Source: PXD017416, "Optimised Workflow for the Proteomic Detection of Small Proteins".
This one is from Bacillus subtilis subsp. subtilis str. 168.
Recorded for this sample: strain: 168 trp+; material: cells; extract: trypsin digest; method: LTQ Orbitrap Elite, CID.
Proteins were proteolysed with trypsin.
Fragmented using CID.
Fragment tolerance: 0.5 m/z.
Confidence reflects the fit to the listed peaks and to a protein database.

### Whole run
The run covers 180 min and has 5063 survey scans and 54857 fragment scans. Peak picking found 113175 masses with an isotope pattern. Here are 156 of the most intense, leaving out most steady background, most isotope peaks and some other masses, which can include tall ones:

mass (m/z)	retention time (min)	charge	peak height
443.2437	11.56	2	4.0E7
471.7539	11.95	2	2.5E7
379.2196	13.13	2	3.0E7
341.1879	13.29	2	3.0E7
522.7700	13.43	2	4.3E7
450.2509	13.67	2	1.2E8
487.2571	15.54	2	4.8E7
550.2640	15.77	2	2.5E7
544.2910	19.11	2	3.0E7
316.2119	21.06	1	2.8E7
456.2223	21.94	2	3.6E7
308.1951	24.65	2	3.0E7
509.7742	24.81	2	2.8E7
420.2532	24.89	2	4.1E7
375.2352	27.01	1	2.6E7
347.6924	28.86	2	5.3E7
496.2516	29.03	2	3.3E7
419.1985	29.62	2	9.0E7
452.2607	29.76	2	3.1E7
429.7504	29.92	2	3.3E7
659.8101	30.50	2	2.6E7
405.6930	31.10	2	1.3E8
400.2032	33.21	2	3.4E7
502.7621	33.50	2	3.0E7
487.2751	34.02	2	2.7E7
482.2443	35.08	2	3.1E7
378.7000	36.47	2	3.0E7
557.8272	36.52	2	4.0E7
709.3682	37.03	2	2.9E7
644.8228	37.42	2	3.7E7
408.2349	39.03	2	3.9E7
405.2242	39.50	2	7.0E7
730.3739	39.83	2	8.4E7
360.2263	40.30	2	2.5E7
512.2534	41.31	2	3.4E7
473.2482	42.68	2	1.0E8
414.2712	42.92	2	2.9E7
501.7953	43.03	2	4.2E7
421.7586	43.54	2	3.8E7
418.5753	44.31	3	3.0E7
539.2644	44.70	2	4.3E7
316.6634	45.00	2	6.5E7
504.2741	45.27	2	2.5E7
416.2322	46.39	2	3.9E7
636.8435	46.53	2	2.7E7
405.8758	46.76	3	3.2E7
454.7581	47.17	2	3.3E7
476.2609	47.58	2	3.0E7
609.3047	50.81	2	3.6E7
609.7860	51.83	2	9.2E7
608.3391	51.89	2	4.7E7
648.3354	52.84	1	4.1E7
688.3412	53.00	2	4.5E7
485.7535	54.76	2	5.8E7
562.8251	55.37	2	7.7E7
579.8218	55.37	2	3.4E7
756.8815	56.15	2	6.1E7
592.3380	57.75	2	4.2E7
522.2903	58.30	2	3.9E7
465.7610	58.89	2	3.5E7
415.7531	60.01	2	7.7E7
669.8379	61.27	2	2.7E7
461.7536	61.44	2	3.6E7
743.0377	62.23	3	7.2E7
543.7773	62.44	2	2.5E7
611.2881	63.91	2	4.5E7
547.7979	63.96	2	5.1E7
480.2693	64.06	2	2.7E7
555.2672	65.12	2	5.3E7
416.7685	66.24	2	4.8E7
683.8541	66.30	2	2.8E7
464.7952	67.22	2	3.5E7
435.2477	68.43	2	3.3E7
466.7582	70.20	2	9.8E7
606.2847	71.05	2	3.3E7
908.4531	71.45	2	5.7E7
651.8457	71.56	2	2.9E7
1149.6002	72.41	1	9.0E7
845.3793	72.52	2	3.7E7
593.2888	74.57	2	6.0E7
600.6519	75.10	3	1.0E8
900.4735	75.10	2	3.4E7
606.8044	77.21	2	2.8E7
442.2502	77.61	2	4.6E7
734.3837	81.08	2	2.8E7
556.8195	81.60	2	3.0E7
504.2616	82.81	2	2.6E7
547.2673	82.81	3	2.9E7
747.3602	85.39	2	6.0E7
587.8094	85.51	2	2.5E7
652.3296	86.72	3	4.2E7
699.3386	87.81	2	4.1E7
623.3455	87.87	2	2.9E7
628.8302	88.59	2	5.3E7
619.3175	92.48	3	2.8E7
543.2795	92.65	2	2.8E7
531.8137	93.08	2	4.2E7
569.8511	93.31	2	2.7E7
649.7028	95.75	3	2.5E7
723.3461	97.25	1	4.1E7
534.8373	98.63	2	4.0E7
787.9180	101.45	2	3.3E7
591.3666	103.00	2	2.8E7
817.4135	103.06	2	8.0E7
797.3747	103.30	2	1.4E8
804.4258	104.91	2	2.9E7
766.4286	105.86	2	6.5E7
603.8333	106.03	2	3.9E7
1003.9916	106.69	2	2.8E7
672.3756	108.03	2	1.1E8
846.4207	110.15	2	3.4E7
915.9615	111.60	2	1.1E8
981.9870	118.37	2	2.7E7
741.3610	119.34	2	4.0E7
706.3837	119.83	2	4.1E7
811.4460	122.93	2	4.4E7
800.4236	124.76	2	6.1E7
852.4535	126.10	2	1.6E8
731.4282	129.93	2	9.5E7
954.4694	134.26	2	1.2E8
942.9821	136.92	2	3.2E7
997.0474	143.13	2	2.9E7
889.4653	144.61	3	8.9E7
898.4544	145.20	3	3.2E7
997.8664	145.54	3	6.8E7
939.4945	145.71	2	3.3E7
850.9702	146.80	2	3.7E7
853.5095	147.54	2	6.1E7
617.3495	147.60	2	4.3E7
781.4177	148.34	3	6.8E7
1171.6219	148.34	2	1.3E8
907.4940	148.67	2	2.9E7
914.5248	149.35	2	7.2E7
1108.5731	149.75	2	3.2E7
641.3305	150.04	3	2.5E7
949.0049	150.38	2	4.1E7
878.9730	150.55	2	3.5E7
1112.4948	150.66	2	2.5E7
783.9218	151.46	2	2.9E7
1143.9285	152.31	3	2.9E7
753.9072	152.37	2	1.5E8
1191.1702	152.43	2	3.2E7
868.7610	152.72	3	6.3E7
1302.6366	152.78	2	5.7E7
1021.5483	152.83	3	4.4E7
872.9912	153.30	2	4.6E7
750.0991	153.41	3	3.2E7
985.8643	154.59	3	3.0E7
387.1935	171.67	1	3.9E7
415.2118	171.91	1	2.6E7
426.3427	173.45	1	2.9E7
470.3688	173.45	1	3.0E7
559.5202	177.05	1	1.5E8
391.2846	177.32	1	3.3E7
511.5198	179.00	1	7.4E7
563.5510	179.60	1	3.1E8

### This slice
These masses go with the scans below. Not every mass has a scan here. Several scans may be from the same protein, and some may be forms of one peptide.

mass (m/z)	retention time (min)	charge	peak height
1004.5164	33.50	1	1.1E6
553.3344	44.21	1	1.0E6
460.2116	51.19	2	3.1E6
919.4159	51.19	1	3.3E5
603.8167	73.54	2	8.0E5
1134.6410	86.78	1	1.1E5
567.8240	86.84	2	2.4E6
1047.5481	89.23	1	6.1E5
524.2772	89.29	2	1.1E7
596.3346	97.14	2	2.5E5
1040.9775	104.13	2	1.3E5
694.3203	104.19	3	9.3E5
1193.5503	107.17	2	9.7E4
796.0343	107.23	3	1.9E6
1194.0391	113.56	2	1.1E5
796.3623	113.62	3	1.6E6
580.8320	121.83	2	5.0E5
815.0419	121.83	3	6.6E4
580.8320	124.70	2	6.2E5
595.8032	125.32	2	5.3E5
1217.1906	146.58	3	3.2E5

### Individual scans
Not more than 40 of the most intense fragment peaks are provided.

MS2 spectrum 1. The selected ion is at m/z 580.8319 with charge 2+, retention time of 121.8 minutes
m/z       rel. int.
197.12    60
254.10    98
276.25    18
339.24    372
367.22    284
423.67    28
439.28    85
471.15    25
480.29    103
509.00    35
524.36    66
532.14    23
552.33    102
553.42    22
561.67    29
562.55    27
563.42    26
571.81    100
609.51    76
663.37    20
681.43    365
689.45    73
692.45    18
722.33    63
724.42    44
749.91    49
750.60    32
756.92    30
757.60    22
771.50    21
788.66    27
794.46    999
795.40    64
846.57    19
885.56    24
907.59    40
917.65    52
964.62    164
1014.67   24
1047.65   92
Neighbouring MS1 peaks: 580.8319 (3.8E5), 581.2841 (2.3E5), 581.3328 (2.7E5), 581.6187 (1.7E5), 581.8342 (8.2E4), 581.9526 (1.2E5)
Best hit: unidentified

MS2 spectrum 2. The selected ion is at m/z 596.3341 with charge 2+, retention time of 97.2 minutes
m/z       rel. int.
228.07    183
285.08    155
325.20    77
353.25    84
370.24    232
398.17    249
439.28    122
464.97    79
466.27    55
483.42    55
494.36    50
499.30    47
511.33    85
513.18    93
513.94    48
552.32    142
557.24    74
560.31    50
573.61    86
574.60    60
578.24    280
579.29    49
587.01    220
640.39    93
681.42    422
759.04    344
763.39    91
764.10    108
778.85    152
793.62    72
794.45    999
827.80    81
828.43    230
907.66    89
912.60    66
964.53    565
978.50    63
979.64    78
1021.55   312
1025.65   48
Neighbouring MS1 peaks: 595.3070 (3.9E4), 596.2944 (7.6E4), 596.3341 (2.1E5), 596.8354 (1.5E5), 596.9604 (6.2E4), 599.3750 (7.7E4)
Best hit: (+57.02)-LGGIIEIYEK
Assignment confidence: 0.85
Next best: none in contention
From: Succinate dehydrogenase flavoprotein subunit (sdhA, P08065)
What each peak is: 228.07 is b2+, 285.08 is b3+, 370.24 is a4+, 398.17 is b4+, 439.28 is y3+, 494.36 is b5-NH3+, 511.33 is b5+, 552.32 is y4+, 640.39 is b6+, 681.42 is y5+, 794.45 is y6+, 907.66 is y7+, 964.53 is y8+, 1021.55 is y9+

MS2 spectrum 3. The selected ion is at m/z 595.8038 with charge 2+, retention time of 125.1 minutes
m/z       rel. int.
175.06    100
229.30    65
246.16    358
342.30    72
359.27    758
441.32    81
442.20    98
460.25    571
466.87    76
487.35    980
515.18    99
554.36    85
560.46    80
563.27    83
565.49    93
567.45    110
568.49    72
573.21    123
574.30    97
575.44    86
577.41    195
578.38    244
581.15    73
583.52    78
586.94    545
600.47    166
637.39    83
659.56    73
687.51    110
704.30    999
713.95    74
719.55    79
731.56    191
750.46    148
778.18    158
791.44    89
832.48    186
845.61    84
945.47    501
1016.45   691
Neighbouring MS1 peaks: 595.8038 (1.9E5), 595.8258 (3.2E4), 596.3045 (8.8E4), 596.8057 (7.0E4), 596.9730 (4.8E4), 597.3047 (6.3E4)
Best hit: (-17.03)-QFSNMLQLAR
Assignment confidence: 0.99
Next best: none in contention
From: Succinate dehydrogenase flavoprotein subunit (sdhA, P08065)
What each peak is: 175.06 is y1+, 229.30 is y2-NH3+, 246.16 is y2+, 342.30 is y3-NH3+, 359.27 is y3+, 442.20 is b4-H2O+, 460.25 is b4+, 466.87 is y8++, 487.35 is y4+, 563.27 is a5+, 573.21 is b5-H2O+, 583.52 is y5-NH3+, 586.94 is parent-H2O++, 600.47 is y5+, 704.30 is b6+, 731.56 is y6+, 832.48 is b7+, 845.61 is y7+, 945.47 is b8+, 1016.45 is b9+

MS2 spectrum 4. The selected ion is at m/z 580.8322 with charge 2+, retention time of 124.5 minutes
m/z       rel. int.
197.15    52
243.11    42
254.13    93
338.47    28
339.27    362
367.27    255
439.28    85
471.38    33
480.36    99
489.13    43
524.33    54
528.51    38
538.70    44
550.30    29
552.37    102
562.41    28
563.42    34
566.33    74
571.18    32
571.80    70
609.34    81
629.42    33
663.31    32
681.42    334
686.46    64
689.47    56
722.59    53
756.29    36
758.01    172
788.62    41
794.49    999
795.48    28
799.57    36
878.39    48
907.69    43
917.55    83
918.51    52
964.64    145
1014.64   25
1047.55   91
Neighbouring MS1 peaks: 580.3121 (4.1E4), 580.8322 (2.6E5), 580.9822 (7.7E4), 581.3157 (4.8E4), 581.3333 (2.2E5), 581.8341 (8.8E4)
Best hit: none found

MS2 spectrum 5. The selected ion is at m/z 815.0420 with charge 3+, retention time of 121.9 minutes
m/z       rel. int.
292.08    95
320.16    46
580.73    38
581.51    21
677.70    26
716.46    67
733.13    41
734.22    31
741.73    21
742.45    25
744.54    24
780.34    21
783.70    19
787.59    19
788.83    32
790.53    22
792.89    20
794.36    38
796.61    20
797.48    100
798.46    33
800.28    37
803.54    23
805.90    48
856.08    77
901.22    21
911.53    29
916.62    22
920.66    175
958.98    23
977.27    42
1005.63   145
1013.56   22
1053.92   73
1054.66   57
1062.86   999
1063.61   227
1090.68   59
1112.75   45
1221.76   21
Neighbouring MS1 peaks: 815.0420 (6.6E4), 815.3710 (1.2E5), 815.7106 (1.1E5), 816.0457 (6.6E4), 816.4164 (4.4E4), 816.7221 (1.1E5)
Best hit: (+57.02)-YVNGLESSAEDMSSSLFDAHVK
Assignment confidence: 0.35
Next best: none in contention
From: Succinate dehydrogenase flavoprotein subunit (sdhA, P08065), if the peptide is right
What each peak is: 292.08 is a2+, 320.16 is b2+, 916.62 is y8+, 920.66 is y17++, 977.27 is y18++, 1005.63 is y19++, 1062.86 is y20++, 1221.76 is y11+

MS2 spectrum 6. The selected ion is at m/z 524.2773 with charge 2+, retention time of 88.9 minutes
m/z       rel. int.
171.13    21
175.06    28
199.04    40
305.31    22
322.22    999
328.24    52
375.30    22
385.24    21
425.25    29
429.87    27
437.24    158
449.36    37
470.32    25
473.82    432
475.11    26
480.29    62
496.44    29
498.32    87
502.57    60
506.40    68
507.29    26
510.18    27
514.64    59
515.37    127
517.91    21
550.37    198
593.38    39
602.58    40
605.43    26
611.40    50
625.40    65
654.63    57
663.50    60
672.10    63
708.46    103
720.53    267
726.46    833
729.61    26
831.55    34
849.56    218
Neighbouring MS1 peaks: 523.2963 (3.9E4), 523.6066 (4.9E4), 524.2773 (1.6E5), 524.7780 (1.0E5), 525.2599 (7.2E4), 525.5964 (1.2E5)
Best hit: TPEGLLDFR
Assignment confidence: 0.99
Next best: none in contention
From: Succinate dehydrogenase flavoprotein subunit (sdhA, P08065)
What each peak is: 171.13 is a2+, 175.06 is y1+, 199.04 is b2+, 305.31 is y2-NH3+, 322.22 is y2+, 328.24 is b3+, 385.24 is b4+, 425.25 is y7++, 437.24 is y3+, 470.32 is a5+, 473.82 is y8++, 480.29 is b5-H2O+, 498.32 is b5+, 515.37 is parent-H2O++, 550.37 is y4+, 593.38 is b6-H2O+, 611.40 is b6+, 663.50 is y5+, 708.46 is b7-H2O+, 720.53 is y6+, 726.46 is b7+, 831.55 is y7-H2O+, 849.56 is y7+

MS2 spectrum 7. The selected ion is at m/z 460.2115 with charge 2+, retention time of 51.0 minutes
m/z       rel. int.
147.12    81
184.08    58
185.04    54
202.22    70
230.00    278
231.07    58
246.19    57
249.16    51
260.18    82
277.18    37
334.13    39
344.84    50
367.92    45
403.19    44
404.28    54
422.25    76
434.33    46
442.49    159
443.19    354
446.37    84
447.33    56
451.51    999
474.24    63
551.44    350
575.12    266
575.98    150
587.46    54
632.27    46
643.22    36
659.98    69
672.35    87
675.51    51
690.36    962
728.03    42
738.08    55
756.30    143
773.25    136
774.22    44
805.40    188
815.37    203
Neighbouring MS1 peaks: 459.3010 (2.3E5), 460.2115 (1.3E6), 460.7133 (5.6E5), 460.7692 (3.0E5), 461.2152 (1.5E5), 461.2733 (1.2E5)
Best hit: NDDEWLK
Assignment confidence: 0.99
Next best: none in contention
From: Succinate dehydrogenase flavoprotein subunit (sdhA, P08065)
What each peak is: 147.12 is y1+, 202.22 is a2+, 230.00 is b2+, 260.18 is y2+, 403.19 is y6++, 446.37 is y3+, 451.51 is parent-H2O++, 474.24 is b4+, 575.12 is y4+, 632.27 is a5+, 643.22 is b5-NH3+, 672.35 is y5-H2O+, 690.36 is y5+, 756.30 is b6-NH3+, 773.25 is b6+, 774.22 is b6+ isotope, 805.40 is y6+

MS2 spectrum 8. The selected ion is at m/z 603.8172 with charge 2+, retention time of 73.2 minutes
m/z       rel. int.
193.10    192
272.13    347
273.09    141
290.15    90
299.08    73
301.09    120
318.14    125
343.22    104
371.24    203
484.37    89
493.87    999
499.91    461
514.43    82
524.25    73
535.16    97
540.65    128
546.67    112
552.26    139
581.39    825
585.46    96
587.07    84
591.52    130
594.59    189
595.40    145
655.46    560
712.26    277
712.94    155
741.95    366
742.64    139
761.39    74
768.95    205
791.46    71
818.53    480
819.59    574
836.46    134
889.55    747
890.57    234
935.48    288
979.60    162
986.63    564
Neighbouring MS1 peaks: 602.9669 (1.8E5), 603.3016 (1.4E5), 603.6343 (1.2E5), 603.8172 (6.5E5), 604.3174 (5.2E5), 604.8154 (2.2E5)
Best hit: (+57.02)-YPAYGNLVPR
Assignment confidence: 0.50
Next best: none in contention
From: Succinate dehydrogenase flavoprotein subunit (sdhA, P08065), if the peptide is right
What each peak is: 193.10 is a1+, 272.13 is y2+, 290.15 is a2+, 318.14 is b2+, 371.24 is y3+ or b3-H2O+, 484.37 is y4+, 493.87 is y9++, 524.25 is a4+, 552.26 is b4+, 655.46 is y6+, 818.53 is y7+, 836.46 is b7+, 889.55 is y8+, 890.57 is y8+ isotope, 935.48 is b8+, 986.63 is y9+

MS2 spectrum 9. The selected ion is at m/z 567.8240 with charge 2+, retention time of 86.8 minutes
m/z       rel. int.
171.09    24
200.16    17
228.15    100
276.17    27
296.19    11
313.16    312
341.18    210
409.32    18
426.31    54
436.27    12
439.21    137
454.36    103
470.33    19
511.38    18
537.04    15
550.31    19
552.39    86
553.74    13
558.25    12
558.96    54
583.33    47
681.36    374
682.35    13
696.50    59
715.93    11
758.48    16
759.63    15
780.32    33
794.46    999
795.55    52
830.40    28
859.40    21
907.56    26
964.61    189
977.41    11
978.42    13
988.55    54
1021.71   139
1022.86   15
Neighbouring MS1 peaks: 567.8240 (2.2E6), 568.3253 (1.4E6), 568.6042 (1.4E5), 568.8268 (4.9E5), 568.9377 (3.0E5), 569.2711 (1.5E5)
Relative to scan 2, the neutral mass is about 57.02 Da lighter. The peaks in common include scan 2's y3+, y4+, y5+, y6+, y7+, y8+ and y9+. Shifted by that mass: that scan's b2+ to 171.09, b3+ to 228.15, b5+ to 454.36, b6+ to 583.33.
Best hit: LGGIIEIYEK
Assignment confidence: 0.99
Next best: none in contention
From: Succinate dehydrogenase flavoprotein subunit (sdhA, P08065)
What each peak is: 171.09 is b2+, 200.16 is a3+, 228.15 is b3+, 276.17 is y2+, 313.16 is a4+, 341.18 is b4+ or y5++, 426.31 is a5+, 436.27 is b5-H2O+, 439.21 is y3+, 454.36 is b5+, 552.39 is y4+, 558.96 is parent-H2O++, 583.33 is b6+, 681.36 is y5+, 682.35 is y5+ isotope, 696.50 is b7+, 794.46 is y6+, 795.55 is y6+ isotope, 859.40 is b8+, 907.56 is y7+, 964.61 is y8+, 988.55 is b9+, 1021.71 is y9+, 1022.86 is y9+ isotope

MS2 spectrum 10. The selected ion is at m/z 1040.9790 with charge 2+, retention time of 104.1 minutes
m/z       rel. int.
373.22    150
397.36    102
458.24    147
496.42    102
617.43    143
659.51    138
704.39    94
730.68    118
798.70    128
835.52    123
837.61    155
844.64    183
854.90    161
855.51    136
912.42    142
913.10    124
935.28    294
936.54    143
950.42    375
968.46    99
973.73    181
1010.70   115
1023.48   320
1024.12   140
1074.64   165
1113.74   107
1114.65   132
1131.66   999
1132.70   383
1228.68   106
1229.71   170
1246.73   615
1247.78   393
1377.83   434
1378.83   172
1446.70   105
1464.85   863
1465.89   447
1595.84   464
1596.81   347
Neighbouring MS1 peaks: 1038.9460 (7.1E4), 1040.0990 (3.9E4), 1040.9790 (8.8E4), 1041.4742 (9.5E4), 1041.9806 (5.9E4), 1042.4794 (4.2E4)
Best hit: WADIMSMDGTENAYVLHK
Assignment confidence: 0.99
Next best: none in contention
From: Succinate dehydrogenase flavoprotein subunit (sdhA, P08065)
What each peak is: 373.22 is b3+, 397.36 is y3+, 496.42 is y4+, 617.43 is b5+, 659.51 is y5+, 704.39 is b6+, 730.68 is y6+, 798.70 is y14++, 835.52 is b7+, 844.64 is y7+, 854.90 is y15++, 912.42 is y16++, 950.42 is b8+, 973.73 is y8+, 1074.64 is y9+, 1113.74 is y10-H2O+, 1114.65 is y10-NH3+, 1131.66 is y10+, 1132.70 is y10+ isotope, 1228.68 is y11-H2O+, 1229.71 is y11-NH3+, 1246.73 is y11+, 1247.78 is y11+ isotope, 1377.83 is y12+, 1378.83 is y12+ isotope, 1446.70 is y13-H2O+, 1464.85 is y13+, 1465.89 is y13+ isotope, 1595.84 is y14+, 1596.81 is y14+ isotope

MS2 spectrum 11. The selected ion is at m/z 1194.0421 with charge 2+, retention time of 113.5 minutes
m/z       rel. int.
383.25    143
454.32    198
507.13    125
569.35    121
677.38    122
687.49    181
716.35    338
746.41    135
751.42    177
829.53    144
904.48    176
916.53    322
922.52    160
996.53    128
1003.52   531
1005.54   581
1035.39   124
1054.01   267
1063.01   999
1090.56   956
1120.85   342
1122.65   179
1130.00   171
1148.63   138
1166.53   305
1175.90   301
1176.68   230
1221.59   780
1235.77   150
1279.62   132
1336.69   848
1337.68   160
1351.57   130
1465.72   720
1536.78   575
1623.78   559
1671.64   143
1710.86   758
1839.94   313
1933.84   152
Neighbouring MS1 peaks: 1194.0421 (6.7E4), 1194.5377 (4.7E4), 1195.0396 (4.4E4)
Best hit: YVN(+0.98)GLESSAEDMSSSLFDAHVK
Assignment confidence: 0.98
Next best: none in contention
From: Succinate dehydrogenase flavoprotein subunit (sdhA, P08065)
What each peak is: 383.25 is y3+, 454.32 is y4+, 569.35 is y5+, 677.38 is b6+, 716.35 is y6+, 746.41 is b7-H2O+, 829.53 is y7+, 904.48 is b9-H2O+, 916.53 is y8+, 922.52 is b9+, 996.53 is y19-H2O++, 1003.52 is y9+, 1005.54 is y19++, 1054.01 is y20-H2O++, 1063.01 is y20++, 1090.56 is y10+, 1148.63 is b11-H2O+, 1166.53 is b11+, 1221.59 is y11+, 1279.62 is b12-H2O+, 1336.69 is y12+, 1337.68 is y12+ isotope, 1465.72 is y13+, 1536.78 is y14+, 1623.78 is y15+, 1671.64 is b16+, 1710.86 is y16+, 1839.94 is y17+, 1933.84 is b18+

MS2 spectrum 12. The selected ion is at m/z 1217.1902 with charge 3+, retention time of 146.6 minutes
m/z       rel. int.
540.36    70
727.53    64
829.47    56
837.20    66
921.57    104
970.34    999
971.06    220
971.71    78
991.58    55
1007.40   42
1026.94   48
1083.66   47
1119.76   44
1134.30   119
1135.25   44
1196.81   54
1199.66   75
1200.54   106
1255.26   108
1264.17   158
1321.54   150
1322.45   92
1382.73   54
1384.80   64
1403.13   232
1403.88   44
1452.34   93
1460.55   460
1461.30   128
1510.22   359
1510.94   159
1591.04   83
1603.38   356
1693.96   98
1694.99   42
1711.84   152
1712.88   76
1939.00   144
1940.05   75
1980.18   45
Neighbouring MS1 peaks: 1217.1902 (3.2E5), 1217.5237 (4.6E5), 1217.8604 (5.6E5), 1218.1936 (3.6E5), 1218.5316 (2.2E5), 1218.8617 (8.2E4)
Best hit: SMGGLWVDYDQMTNIPGLFAAGEC(+57.02)DYSMHGGNR
Assignment confidence: 0.90
Next best: none in contention
From: Succinate dehydrogenase flavoprotein subunit (sdhA, P08065)
What each peak is: 540.36 is y5+, 727.53 is y13++, 829.47 is b8-NH3+, 921.57 is y8+ or y17++, 970.34 is y18++, 991.58 is b9-H2O+, 1026.94 is y19++, 1083.66 is y20++, 1134.30 is y21++, 1196.81 is y10+, 1199.66 is y22++, 1321.54 is y24++, 1382.73 is y12+, 1460.55 is y26++, 1693.96 is b15-H2O+, 1694.99 is b15-H2O+ isotope, 1711.84 is b15+, 1712.88 is b15+ isotope, 1939.00 is y18+, 1940.05 is y18+ isotope

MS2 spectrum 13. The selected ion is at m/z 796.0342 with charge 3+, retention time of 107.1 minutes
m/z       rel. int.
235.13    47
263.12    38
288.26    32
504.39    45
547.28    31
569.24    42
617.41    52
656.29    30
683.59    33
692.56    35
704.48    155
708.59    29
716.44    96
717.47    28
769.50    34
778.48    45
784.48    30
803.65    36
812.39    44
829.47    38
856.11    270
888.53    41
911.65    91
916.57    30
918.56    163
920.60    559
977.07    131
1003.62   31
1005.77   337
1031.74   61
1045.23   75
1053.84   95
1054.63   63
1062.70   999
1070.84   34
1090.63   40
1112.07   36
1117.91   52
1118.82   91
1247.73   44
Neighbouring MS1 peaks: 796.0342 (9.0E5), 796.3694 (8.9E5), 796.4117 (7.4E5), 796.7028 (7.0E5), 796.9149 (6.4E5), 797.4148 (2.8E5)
Against scan 11, the neutral mass is about 0.99 Da lighter. Recurring here: scan 11's y5+, y6+, y7+, y8+, y9+, y10+, y19++ and y20++.
Best hit: YVNGLESSAEDMSSSLFDAHVK
Assignment confidence: 0.99
Next best: none in contention
From: Succinate dehydrogenase flavoprotein subunit (sdhA, P08065)
What each peak is: 235.13 is a2+, 263.12 is b2+, 547.28 is b5+, 569.24 is y5+, 692.56 is b13++, 716.44 is y6+, 717.47 is y6+ isotope, 829.47 is y7+, 856.11 is y16++, 911.65 is y17-H2O++, 916.57 is y8+, 920.60 is y17++, 977.07 is y18++, 1003.62 is y9+, 1005.77 is y19++, 1053.84 is y20-H2O++ or y20-NH3++, 1062.70 is y20++, 1090.63 is y10+

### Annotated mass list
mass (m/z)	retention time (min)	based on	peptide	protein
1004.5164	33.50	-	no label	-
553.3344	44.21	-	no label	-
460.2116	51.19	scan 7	NDDEWLK	sdhA
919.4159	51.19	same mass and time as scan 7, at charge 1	NDDEWLK	sdhA
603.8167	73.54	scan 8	(+57.02)-YPAYGNLVPR (uncertain)	sdhA, if the peptide is right
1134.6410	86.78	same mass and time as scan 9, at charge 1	LGGIIEIYEK	sdhA
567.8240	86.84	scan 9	LGGIIEIYEK	sdhA
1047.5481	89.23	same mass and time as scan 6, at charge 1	TPEGLLDFR	sdhA
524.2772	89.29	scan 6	TPEGLLDFR	sdhA
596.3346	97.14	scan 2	(+57.02)-LGGIIEIYEK	sdhA
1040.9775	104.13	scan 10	WADIMSMDGTENAYVLHK	sdhA
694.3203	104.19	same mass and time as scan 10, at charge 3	WADIMSMDGTENAYVLHK	sdhA
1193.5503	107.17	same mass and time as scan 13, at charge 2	YVNGLESSAEDMSSSLFDAHVK	sdhA
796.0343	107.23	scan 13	YVNGLESSAEDMSSSLFDAHVK	sdhA
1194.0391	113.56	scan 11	YVN(+0.98)GLESSAEDMSSSLFDAHVK	sdhA
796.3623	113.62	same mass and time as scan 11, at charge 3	YVN(+0.98)GLESSAEDMSSSLFDAHVK	sdhA
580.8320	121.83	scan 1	no label	-
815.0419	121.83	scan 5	(+57.02)-YVNGLESSAEDMSSSLFDAHVK (only a guess)	sdhA, if the peptide is right
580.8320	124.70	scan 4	no label	-
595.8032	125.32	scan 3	(-17.03)-QFSNMLQLAR	sdhA
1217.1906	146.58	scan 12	SMGGLWVDYDQMTNIPGLFAAGEC(+57.02)DYSMHGGNR	sdhA

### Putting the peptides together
- Scans 2, 3, 6, 7, 9, 10, 11, 12 and 13: 7 peptides of Succinate dehydrogenase flavoprotein subunit (sdhA, P08065). These scans cover residues 106-114, 325-334, 354-386, 409-430, 436-453, 507-516 and 541-547 of its 586 residues. Scans 5 and 8 may belong here too.